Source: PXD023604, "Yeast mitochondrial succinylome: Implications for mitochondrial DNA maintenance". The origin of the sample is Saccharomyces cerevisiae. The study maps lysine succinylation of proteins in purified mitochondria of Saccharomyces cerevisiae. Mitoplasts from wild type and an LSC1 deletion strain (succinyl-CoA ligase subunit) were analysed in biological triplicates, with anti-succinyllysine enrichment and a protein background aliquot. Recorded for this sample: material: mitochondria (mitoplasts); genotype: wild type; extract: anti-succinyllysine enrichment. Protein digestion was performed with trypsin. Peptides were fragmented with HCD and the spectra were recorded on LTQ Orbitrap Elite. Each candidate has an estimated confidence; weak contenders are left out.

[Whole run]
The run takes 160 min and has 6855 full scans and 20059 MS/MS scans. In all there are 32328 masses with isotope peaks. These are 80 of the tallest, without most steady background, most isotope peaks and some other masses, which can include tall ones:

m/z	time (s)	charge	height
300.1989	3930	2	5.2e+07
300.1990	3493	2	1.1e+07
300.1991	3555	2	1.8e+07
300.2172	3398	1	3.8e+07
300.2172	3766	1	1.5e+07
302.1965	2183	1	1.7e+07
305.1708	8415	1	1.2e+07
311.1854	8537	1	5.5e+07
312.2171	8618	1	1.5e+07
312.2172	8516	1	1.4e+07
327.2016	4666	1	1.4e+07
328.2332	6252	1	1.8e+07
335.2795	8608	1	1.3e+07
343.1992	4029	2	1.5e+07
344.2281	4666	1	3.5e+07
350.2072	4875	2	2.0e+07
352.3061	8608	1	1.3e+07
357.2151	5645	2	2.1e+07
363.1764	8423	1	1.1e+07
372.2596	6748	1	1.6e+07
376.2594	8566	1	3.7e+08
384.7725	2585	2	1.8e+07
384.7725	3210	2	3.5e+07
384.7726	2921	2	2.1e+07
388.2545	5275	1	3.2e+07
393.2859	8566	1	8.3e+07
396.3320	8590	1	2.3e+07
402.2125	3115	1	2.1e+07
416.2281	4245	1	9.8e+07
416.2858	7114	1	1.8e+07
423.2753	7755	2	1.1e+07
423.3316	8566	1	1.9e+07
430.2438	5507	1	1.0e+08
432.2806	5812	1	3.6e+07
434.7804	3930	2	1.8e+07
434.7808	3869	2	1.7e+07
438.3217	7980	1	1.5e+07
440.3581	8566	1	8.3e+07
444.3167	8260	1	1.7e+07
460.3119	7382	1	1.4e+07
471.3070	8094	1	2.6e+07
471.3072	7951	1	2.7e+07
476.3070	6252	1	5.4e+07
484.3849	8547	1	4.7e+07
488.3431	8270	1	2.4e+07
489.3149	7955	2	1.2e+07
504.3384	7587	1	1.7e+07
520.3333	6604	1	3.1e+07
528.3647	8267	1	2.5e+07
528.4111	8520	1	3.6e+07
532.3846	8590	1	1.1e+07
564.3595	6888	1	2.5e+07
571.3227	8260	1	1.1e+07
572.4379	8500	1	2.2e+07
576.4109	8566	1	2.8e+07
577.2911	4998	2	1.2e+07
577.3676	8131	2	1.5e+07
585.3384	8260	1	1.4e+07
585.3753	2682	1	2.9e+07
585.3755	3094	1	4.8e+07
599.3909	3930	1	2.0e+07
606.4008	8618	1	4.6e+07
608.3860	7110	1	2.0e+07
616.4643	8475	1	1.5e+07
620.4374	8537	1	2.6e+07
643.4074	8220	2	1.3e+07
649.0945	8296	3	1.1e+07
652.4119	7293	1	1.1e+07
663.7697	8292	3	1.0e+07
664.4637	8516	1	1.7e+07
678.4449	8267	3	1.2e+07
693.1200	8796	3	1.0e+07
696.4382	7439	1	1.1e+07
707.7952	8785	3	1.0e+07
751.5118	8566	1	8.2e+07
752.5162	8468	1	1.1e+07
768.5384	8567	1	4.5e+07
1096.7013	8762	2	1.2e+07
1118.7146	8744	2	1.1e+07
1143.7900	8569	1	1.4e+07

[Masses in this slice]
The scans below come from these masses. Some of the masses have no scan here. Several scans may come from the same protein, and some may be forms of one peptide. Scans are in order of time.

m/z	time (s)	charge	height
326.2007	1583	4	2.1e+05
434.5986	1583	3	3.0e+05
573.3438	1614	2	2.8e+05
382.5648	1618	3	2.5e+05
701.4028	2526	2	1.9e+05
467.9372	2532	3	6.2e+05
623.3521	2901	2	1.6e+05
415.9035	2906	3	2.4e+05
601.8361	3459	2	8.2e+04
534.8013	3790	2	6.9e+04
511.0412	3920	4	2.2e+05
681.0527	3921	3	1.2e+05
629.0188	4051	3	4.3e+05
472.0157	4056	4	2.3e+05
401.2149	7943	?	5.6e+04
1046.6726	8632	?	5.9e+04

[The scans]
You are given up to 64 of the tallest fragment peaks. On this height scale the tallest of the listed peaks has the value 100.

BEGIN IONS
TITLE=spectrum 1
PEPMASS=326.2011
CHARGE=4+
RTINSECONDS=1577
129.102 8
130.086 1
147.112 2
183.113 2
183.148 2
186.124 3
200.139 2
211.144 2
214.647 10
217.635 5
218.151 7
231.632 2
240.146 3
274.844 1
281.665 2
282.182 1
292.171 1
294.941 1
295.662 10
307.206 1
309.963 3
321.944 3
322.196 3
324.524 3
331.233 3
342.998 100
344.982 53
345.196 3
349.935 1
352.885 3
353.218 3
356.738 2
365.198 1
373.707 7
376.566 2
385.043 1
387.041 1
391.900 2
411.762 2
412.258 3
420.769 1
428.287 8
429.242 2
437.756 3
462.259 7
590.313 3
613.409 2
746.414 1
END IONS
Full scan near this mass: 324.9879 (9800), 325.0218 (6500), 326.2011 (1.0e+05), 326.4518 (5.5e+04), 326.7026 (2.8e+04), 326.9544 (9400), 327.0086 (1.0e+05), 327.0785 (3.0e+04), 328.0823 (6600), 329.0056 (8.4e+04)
Peak annotations: 214.647 y4++; 295.662 b5++; 428.287 y4+; 129.102 y1-H2O+; 462.259 b4+; 218.151 y2+; 373.707 b7++; 331.233 y3+; 437.756 b8++; 345.196 b6++; 324.524 b9+++; 322.196 prec-NH3++++ isotope; 412.258 y8-NH3++; 321.944 prec-NH3++++; 590.313 b5+; 231.632 b4++; 429.242 b8-NH3++; 613.409 y6+; 356.738 y7++; 200.139 y2-H2O+; 147.112 y1+; 307.206 y6++; 292.171 b8+++; 282.182 int(PIA); 130.086 y1-NH3+; 746.414 b7+; 420.769 y8++; 365.198 b7-NH3++
Match: RAPHQVGKPIAK, 99%
Protein: Acetyl-CoA hydrolase (ACH1, P32316)

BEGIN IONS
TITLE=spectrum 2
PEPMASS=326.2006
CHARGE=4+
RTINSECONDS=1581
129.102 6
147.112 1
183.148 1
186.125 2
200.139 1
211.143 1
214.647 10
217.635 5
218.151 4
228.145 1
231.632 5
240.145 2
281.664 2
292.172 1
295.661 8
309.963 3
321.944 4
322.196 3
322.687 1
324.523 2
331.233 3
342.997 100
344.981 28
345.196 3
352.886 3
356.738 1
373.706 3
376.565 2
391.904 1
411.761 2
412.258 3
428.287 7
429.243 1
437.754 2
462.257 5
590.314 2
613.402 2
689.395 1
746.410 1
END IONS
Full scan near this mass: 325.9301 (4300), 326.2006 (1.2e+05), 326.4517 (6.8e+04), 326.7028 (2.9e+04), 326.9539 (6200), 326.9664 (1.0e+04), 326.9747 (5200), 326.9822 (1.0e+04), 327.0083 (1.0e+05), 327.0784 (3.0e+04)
The same precursor as scan 1 and at about the same time. The peaks in common include scan 1's b9+++, y1+, y2+, y3+, y4+, y4++, y6+ and y7++.
Peak annotations: 214.647 y4++; 295.661 b5++; 428.287 y4+; 129.102 y1-H2O+; 462.257 b4+; 231.632 b4++; 218.151 y2+; 321.944 prec-NH3++++; 331.233 y3+; 373.706 b7++; 322.196 prec-NH3++++ isotope; 345.196 b6++; 412.258 y8-NH3++; 437.754 b8++; 590.314 b5+; 324.523 b9+++; 613.402 y6+; 429.243 b8-NH3++; 147.112 y1+; 356.738 y7++; 200.139 y2-H2O+; 292.172 b8+++; 228.145 b2+; 746.410 b7+
Match: RAPHQVGKPIAK, 99%
Protein: Acetyl-CoA hydrolase (ACH1, P32316)

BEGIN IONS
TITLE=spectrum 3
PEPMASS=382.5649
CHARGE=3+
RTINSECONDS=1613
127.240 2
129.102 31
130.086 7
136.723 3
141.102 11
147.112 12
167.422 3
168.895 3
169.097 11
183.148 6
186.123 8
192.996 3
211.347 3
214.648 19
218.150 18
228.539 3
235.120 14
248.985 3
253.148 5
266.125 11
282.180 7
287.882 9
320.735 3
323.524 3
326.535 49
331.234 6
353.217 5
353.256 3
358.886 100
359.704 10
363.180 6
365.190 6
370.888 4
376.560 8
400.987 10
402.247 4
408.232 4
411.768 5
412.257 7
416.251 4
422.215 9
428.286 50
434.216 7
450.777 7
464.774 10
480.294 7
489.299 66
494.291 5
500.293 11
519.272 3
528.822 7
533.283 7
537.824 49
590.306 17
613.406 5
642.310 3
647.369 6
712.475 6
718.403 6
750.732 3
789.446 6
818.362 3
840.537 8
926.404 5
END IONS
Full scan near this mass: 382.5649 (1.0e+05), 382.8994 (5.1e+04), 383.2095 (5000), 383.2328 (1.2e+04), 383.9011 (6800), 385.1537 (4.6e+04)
Against scan 2, this peptide measures about 156.10 Da lighter. Recurring here: that scan's y1+, y2+, y3+, y4+, y4++ and y6+. Moved by the same mass, divided by the ion's charge: that scan's b5+ to 434.216 (b4+ here), b7+ to 590.306 (b6+ here), b8++ to 359.704 (b7++ here).
Peak annotations: 358.886 y10+++; 489.299 y9++; 428.286 y4+; 326.535 y9+++; 537.824 y10++; 129.102 y1-H2O+; 214.648 y4++; 218.150 y2+; 590.306 b6+; 235.120 int(PH); 147.112 y1+; 500.293 b10++; 266.125 int(HQ); 141.102 a2+; 169.097 b2+; 464.774 b9++; 359.704 b7++; 422.215 int(HQVG); 186.123 int(GK); 840.537 y8+; 376.560 prec-H2O+++; 434.216 b4+; 412.257 y8-NH3++; 282.180 int(PIA); 130.086 y1-NH3+; 533.283 b5+; 331.234 y3+; 363.180 int(PHQ); 712.475 y7+; 647.369 int(PHQVGK); 718.403 b7+; 613.406 y6+; 408.232 b8++; 519.272 int(PHQVG)
Match: APHQVGKPIAK, 99%
Protein: Acetyl-CoA hydrolase (ACH1, P32316)

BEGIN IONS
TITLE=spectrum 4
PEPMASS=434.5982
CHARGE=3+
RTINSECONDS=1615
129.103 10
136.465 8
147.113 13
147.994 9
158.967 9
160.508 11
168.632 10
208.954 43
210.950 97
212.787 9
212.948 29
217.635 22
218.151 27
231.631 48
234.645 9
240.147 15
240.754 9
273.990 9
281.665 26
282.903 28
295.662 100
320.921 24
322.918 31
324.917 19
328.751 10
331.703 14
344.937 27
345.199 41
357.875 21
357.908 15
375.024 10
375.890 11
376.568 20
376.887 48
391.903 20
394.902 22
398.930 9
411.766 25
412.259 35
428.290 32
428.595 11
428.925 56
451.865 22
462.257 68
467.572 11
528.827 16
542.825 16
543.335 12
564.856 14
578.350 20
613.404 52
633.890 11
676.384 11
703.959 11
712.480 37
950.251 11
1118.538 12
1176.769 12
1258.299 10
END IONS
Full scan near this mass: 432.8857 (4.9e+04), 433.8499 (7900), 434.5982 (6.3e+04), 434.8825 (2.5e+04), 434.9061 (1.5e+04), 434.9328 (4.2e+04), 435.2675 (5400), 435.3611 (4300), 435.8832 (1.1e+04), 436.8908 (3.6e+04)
Same neutral mass as scan 2, at another charge. Recurring here: that scan's b4+, b4++, b5++, b6++, y1+, y2+, y4+ and y6+.
Peak annotations: 295.662 b5++; 462.257 b4+; 428.925 prec-NH3+++; 613.404 y6+; 231.631 b4++; 345.199 b6++; 712.480 y7+; 412.259 y8-NH3++; 428.290 y4+; 218.151 y2+; 578.350 b11++; 542.825 b10++; 147.113 y1+; 428.595 prec-H2O+++; 129.103 y1-H2O+
Match: RAPHQVGKPIAK, 99%
Protein: Acetyl-CoA hydrolase (ACH1, P32316)

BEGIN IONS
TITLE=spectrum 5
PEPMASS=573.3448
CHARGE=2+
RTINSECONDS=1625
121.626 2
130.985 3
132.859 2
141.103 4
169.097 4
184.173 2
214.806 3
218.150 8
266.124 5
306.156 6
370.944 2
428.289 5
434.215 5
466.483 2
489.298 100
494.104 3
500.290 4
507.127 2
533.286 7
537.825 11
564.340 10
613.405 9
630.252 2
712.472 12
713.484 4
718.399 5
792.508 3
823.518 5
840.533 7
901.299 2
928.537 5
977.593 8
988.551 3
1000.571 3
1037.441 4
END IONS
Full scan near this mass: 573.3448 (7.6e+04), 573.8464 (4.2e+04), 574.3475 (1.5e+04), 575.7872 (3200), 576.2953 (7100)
Same neutral mass as scan 3, at another charge and at about the same time. The peaks in common include scan 3's b10++, y2+, y4+, y6+, y7+, y8+, y9++ and y10++.
Peak annotations: 489.298 y9++; 712.472 y7+; 537.825 y10++; 564.340 prec-H2O++; 613.405 y6+; 218.150 y2+; 977.593 y9+; 533.286 b5+; 840.533 y8+; 306.156 b3+; 718.399 b7+; 266.124 int(HQ); 928.537 b9+; 434.215 b4+; 428.289 y4+; 500.290 b10++; 141.103 a2+; 169.097 b2+
Match: APHQVGKPIAK, 99%
Protein: Acetyl-CoA hydrolase (ACH1, P32316)

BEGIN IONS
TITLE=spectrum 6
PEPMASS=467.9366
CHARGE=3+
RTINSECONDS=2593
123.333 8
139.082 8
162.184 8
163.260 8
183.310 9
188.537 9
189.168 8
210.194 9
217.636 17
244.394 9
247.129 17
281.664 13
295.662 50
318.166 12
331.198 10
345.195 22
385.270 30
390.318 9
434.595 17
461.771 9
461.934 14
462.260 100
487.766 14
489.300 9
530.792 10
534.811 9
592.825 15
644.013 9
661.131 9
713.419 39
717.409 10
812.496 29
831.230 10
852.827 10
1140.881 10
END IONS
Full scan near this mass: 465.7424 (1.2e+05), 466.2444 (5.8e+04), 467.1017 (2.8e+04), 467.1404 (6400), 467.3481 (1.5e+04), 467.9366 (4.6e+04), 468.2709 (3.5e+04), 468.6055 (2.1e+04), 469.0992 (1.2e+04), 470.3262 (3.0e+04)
Relative to scan 1, the neutral mass is about 100.01 Da heavier. Recurring here: that scan's b4+, b5++ and b6++. Moved by the same mass: that scan's y1+ to 247.129, y2+ to 318.166, y6+ to 713.419.
Peak annotations: 462.260 b4+; 295.662 b5++; 713.419 y6+; 812.496 y7+; 345.195 b6++; 247.129 y1+; 461.934 prec-H2O+++; 318.166 y2+; 530.792 y9-NH3++
Match: RAPHQVGKPIAK[+100.0160], 90%
Protein: Acetyl-CoA hydrolase (ACH1, P32316)

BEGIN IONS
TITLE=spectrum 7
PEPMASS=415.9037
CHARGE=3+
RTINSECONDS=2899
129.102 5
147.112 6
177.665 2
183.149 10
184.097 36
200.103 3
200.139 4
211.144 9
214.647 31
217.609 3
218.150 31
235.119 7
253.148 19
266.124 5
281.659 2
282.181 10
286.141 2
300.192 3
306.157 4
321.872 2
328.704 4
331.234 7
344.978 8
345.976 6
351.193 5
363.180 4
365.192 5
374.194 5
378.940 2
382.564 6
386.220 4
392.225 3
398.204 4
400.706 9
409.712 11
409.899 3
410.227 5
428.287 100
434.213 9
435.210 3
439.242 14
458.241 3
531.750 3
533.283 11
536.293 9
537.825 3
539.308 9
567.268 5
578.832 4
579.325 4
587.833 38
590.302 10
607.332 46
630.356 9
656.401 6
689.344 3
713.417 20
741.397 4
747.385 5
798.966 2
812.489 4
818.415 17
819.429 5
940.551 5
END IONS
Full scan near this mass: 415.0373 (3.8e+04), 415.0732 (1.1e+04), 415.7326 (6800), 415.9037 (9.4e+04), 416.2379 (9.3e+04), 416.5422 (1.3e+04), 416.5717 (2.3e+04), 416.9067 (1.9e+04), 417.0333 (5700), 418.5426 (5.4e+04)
Against scan 5, the neutral mass is about 100.01 Da heavier. The peaks in common include scan 5's b3+, b4+, b5+, y2+ and y4+. Moved by the same mass, divided by the ion's charge: that scan's b7+ to 818.415, y6+ to 713.417, y7+ to 812.489, y8+ to 940.551, y9++ to 539.308.
Peak annotations: 428.287 y4+; 587.833 y10++; 214.647 y4++; 218.150 y2+; 713.417 y6+; 818.415 b7+; 409.712 b7++; 533.283 b5+; 282.181 int(PIA); 183.149 int(PI-CO); 590.302 b6+; 400.706 b7-H2O++; 434.213 b4+; 211.144 int(PI); 539.308 y9++; 331.234 y3+; 235.119 int(PH); 656.401 y5+; 147.112 y1+; 266.124 int(HQ); 410.227 prec-NH3+++; 129.102 y1-H2O+; 940.551 y8+; 365.192 int(HQV); 306.157 b3+; 812.489 y7+; 328.704 y5++; 200.139 y2-H2O+; 363.180 int(PHQ); 579.325 y10-NH3++; 392.225 y10+++; 217.609 b4++; 409.899 prec-H2O+++; 458.241 b8++; 286.141 int(GK[+100.0160])
Match: APHQVGK[+100.0160]PIAK, 99%
Protein: Acetyl-CoA hydrolase (ACH1, P32316)

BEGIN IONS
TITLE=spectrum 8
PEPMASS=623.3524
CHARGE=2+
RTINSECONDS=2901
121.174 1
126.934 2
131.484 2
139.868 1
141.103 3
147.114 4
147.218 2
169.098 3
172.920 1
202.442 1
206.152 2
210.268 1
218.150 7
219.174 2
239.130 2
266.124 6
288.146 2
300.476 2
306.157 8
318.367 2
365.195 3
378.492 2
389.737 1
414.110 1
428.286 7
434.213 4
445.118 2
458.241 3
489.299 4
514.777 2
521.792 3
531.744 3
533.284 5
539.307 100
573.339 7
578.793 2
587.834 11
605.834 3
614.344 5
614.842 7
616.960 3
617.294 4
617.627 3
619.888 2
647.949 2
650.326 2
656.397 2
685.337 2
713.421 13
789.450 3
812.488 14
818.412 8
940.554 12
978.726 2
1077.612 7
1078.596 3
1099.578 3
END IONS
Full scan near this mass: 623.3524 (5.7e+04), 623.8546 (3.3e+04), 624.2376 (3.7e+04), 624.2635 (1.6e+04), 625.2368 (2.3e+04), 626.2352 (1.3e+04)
Same neutral mass as scan 7, in a different charge state and at about the same time. Recurring here: that scan's y2+, y4+, y5+, y6+, y7+, y8+, y9++ and y10++.
Peak annotations: 539.307 y9++; 812.488 y7+; 713.421 y6+; 940.554 y8+; 587.834 y10++; 306.157 b3+; 818.412 b7+; 428.286 y4+; 1077.612 y9+; 614.842 prec-NH3++; 218.150 y2+; 266.124 int(HQ); 614.344 prec-H2O++; 533.284 b5+; 434.213 b4+; 147.114 y1+; 365.195 int(HQV); 141.103 a2+; 169.098 b2+; 458.241 b8++; 1099.578 b10+; 288.146 b3-H2O+; 656.397 y5+; 514.777 b9++
Match: APHQVGK[+100.0160]PIAK, 99%
Protein: Acetyl-CoA hydrolase (ACH1, P32316)

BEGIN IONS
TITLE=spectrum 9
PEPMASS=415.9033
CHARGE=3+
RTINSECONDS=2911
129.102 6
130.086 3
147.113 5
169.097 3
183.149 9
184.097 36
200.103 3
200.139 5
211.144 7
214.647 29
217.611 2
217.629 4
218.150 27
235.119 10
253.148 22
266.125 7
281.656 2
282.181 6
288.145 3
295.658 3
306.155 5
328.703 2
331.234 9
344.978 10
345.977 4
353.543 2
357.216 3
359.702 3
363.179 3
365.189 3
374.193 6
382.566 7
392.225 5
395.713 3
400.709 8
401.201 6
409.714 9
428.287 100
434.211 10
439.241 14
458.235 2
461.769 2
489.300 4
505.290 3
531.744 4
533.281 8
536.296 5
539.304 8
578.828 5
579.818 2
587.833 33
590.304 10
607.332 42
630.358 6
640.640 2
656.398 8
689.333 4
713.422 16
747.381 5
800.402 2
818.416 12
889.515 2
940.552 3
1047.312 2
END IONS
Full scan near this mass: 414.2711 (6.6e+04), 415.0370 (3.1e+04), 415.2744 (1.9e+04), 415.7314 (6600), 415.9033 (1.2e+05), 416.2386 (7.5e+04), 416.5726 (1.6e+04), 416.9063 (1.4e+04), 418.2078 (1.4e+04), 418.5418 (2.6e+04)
The same precursor as scan 7 and at about the same time. The peaks in common include scan 7's y4++, y5+, y5++, y6+, y8+, y9++, y10++ and y10+++.
Peak annotations: 428.287 y4+; 587.833 y10++; 214.647 y4++; 218.150 y2+; 713.422 y6+; 818.416 b7+; 235.119 int(PH); 590.304 b6+; 434.211 b4+; 409.714 b7++; 183.149 int(PI-CO); 331.234 y3+; 400.709 b7-H2O++; 533.281 b5+; 656.398 y5+; 539.304 y9++; 266.125 int(HQ); 211.144 int(PI); 282.181 int(PIA); 401.201 b7-NH3++; 129.102 y1-H2O+; 147.113 y1+; 200.139 y2-H2O+; 747.381 int(PHQVGK[+100.0160]); 392.225 y10+++; 306.155 b3+; 288.145 b3-H2O+; 357.216 y6++; 505.290 a5+; 295.658 b6++; 940.552 y8+; 363.179 int(PHQ); 130.086 y1-NH3+; 169.097 b2+; 217.611 b4++; 328.703 y5++; 800.402 b7-H2O+; 458.235 b8++
Match: APHQVGK[+100.0160]PIAK, 99%
Protein: Acetyl-CoA hydrolase (ACH1, P32316)

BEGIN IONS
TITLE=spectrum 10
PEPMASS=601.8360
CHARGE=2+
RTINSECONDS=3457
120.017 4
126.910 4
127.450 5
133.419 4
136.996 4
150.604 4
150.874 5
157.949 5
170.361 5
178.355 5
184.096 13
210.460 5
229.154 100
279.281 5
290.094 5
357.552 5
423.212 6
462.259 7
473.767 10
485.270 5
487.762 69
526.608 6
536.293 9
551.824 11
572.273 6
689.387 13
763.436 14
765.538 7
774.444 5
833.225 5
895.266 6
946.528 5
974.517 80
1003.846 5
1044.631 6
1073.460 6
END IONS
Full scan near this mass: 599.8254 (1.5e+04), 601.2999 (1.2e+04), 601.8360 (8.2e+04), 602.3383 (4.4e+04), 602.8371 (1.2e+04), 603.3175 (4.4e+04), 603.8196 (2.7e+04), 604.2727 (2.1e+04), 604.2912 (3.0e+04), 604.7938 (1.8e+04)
Peak annotations: 229.154 y2+; 974.517 b8+; 487.762 b8++; 689.387 b6+; 536.293 b9++; 462.259 b4+; 946.528 a8+
Match: RAPHQVGK[+100.0160]PI, 40%
Protein: Acetyl-CoA hydrolase (ACH1, P32316), if the peptide is right

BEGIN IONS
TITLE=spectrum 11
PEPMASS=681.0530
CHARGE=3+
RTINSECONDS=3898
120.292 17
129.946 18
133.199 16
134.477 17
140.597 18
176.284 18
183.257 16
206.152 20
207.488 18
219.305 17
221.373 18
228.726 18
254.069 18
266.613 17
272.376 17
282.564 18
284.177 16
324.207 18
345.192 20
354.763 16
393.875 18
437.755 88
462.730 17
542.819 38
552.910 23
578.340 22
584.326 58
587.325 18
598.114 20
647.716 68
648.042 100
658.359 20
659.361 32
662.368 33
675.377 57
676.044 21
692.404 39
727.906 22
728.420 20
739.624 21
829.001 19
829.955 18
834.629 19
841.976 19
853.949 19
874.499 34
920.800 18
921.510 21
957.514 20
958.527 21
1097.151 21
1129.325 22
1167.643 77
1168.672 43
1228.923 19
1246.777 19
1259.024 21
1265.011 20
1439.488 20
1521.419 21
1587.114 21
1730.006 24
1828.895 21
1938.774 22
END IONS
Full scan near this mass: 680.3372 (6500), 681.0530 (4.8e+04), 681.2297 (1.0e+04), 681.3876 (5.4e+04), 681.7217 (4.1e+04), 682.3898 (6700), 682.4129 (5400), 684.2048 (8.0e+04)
Against scan 1, this peptide measures about 739.36 Da heavier. Shared peaks include scan 1's b6++ and b8++. Moved by the same mass, divided by the ion's charge: that scan's y2+ to 957.514 (y8+ here), y4+ to 1167.643 (y10+ here), y4++ to 584.326 (y10++ here).
Peak annotations: 437.755 b8++; 1167.643 y10+; 584.326 y10++; 675.377 prec-NH3+++; 692.404 b12++; 542.819 b10++; 874.499 b8+; 727.906 b13++; 578.340 b11++; 658.359 y6+; 957.514 y8+; 345.192 b6++; 587.325 y5+
Match: RAPHQVGKPIAK[+100.0160]AINQGR, 90%
Protein: Acetyl-CoA hydrolase (ACH1, P32316)

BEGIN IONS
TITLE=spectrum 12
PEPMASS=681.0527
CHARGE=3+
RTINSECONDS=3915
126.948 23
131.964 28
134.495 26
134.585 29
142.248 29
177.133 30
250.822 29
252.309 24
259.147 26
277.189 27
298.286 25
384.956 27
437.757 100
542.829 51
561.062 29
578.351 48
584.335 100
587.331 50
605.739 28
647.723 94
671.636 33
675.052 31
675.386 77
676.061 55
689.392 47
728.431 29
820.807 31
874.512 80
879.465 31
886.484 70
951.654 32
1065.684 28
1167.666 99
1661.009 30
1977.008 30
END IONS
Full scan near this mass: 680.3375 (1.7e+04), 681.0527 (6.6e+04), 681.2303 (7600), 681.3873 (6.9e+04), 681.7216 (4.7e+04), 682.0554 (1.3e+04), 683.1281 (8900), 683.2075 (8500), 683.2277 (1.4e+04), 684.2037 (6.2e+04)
Same precursor as scan 11 and at about the same time. Shared peaks include that scan's b8+, b8++, b10++, b11++, y5+, y10+ and y10++.
Peak annotations: 437.757 b8++; 584.335 y10++; 1167.666 y10+; 874.512 b8+; 675.386 prec-NH3+++; 886.484 y7+; 542.829 b10++; 587.331 y5+; 578.351 b11++; 689.392 b6+; 675.052 prec-H2O+++
Match: RAPHQVGKPIAK[+100.0160]AINQGR, 90%
Protein: Acetyl-CoA hydrolase (ACH1, P32316)

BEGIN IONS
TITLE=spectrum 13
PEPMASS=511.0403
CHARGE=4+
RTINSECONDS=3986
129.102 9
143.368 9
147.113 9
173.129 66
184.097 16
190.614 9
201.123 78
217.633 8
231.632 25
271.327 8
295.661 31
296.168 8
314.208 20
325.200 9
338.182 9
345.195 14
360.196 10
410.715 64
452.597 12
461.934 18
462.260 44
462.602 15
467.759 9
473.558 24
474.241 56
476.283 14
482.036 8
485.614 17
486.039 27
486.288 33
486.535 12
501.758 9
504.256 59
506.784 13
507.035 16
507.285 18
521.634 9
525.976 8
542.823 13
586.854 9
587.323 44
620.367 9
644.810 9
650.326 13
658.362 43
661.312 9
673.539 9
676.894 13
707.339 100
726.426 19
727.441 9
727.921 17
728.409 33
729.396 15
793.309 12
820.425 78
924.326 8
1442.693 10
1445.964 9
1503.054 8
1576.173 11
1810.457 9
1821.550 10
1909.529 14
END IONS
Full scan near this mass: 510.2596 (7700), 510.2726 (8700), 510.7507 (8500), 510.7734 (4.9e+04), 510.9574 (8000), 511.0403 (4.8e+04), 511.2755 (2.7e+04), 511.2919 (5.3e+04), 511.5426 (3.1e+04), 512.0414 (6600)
The same neutral mass as scan 11, in a different charge state. The peaks in common include scan 11's b6++, b10++, b13++, y5+ and y6+.
Peak annotations: 474.241 y4+; 587.323 y5+; 462.260 b4+; 658.362 y6+; 728.409 b7-H2O+; 486.288 b9++; 295.661 b5++; 231.632 b4++; 726.426 y13++; 461.934 b12+++; 507.285 prec-NH3++++ 2nd isotope; 485.614 b13+++; 727.921 b13++; 507.035 prec-NH3++++ isotope; 345.195 b6++; 542.823 b10++; 506.784 prec-NH3++++; 676.894 y12++; 360.196 y3+; 325.200 b3+; 296.168 y7+++
Match: RAPHQVGKPIAK[+100.0160]AINQGR, 99%
Protein: Acetyl-CoA hydrolase (ACH1, P32316)

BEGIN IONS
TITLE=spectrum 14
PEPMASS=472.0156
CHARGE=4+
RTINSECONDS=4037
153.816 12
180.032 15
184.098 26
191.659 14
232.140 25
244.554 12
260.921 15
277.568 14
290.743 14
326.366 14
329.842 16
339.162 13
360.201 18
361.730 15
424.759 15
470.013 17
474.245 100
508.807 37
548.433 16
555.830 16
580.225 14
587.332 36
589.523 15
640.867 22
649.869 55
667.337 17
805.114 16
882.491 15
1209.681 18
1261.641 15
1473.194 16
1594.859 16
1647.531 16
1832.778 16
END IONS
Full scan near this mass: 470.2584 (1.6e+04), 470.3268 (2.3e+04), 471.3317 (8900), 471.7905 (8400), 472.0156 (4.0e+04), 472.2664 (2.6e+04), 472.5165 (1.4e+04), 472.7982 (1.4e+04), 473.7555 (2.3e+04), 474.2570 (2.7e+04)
Relative to scan 13, this peptide measures about 156.10 Da lighter. The peaks in common include scan 13's y3+, y4+ and y5+. Moved by the same mass, divided by the ion's charge: that scan's b13++ to 649.869 (b12++ here).
Peak annotations: 474.245 y4+; 649.869 b12++; 587.332 y5+; 232.140 y2+; 640.867 b12-H2O++; 360.201 y3+; 1209.681 b11-H2O+
Match: APHQVGKPIAK[+100.0160]AINQGR, 80% / APHQVGK[+100.0160]PIAKAINQGR, 10%
These differ only in where the modification sits.
Protein: Acetyl-CoA hydrolase (ACH1, P32316)

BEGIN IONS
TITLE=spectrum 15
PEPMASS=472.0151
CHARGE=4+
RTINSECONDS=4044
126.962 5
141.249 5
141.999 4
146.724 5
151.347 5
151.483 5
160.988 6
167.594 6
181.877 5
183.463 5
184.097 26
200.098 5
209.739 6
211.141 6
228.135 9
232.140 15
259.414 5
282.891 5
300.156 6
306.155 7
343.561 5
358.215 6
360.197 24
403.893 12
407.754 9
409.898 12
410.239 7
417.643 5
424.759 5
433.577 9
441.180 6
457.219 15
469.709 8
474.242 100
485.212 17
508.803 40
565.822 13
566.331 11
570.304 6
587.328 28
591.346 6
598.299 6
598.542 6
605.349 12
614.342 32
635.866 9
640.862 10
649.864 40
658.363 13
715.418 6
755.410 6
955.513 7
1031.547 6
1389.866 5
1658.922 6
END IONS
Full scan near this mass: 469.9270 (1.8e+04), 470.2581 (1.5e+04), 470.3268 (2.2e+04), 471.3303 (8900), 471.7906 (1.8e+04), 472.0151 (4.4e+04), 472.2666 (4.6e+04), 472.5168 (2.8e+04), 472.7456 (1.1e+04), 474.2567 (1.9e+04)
Compared with scan 13, the neutral mass is about 156.10 Da lighter. The peaks in common include scan 13's y3+, y4+, y5+ and y6+. Moved by the same mass, divided by the ion's charge: scan 13's b4+ to 306.155 (b3+ here), b12+++ to 409.898 (b11+++ here), b13++ to 649.864 (b12++ here), b13+++ to 433.577 (b12+++ here).
Peak annotations: 474.242 y4+; 649.864 b12++; 614.342 b11++; 587.328 y5+; 360.197 y3+; 232.140 y2+; 457.219 y4-NH3+; 658.363 y6+; 409.898 b11+++; 640.862 b12-H2O++; 433.577 b12+++; 228.135 int(QV); 306.155 b3+; 300.156 int(AK[+100.0160]); 570.304 y5-NH3+
Match: APHQVGKPIAK[+100.0160]AINQGR, 85%
Protein: Acetyl-CoA hydrolase (ACH1, P32316)

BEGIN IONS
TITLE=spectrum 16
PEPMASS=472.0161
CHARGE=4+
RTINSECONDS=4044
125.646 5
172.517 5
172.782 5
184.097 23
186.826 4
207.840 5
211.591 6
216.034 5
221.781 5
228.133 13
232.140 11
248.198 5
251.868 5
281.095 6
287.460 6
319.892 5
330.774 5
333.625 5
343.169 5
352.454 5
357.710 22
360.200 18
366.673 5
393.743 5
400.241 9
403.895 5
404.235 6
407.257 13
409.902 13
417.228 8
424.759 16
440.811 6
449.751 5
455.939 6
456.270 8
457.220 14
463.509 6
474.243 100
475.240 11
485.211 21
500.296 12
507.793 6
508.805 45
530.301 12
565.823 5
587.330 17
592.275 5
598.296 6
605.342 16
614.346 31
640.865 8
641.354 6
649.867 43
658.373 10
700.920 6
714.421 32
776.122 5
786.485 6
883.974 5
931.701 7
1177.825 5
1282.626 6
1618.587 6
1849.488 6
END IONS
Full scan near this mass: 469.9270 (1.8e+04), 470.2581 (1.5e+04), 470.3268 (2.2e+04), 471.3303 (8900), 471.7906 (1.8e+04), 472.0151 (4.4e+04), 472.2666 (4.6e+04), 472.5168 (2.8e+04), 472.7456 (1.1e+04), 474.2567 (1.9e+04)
The same precursor as scan 15 and at about the same time. The peaks in common include that scan's b11++, b11+++, b12++, y2+, y3+, y4+, y5+ and y6+.
Peak annotations: 474.243 y4+; 649.867 b12++; 614.346 b11++; 360.200 y3+; 587.330 y5+; 605.342 y16+++; 457.220 y4-NH3+; 409.902 b11+++; 228.133 int(QV); 500.296 b10++; 232.140 y2+; 658.373 y6+; 640.865 b12-H2O++; 641.354 b12-NH3++; 343.169 y3-NH3+
Match: APHQVGKPIAK[+100.0160]AINQGR, 90%
Protein: Acetyl-CoA hydrolase (ACH1, P32316)

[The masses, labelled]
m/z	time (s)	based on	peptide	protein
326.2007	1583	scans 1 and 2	RAPHQVGKPIAK	ACH1
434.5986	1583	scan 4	RAPHQVGKPIAK	ACH1
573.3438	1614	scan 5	APHQVGKPIAK	ACH1
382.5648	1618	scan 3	APHQVGKPIAK	ACH1
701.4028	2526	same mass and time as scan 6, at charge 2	RAPHQVGKPIAK[+100.0160]	ACH1
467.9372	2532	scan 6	RAPHQVGKPIAK[+100.0160]	ACH1
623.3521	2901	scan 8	APHQVGK[+100.0160]PIAK	ACH1
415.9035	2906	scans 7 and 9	APHQVGK[+100.0160]PIAK	ACH1
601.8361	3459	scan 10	RAPHQVGK[+100.0160]PI (only a guess)	ACH1, if the peptide is right
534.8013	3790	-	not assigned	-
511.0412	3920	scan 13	RAPHQVGKPIAK[+100.0160]AINQGR	ACH1
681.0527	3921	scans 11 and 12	RAPHQVGKPIAK[+100.0160]AINQGR	ACH1
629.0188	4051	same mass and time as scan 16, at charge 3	APHQVGKPIAK[+100.0160]AINQGR	ACH1
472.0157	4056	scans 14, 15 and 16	APHQVGKPIAK[+100.0160]AINQGR	ACH1
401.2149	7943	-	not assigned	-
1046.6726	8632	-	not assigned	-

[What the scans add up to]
- Scans 1, 2, 3, 4, 5, 6, 7, 8, 9, 11, 12, 13, 14, 15 and 16: 4 peptides of Acetyl-CoA hydrolase (ACH1, P32316). These scans cover residues 93-110 of its 526 residues. Scan 10 may belong here too.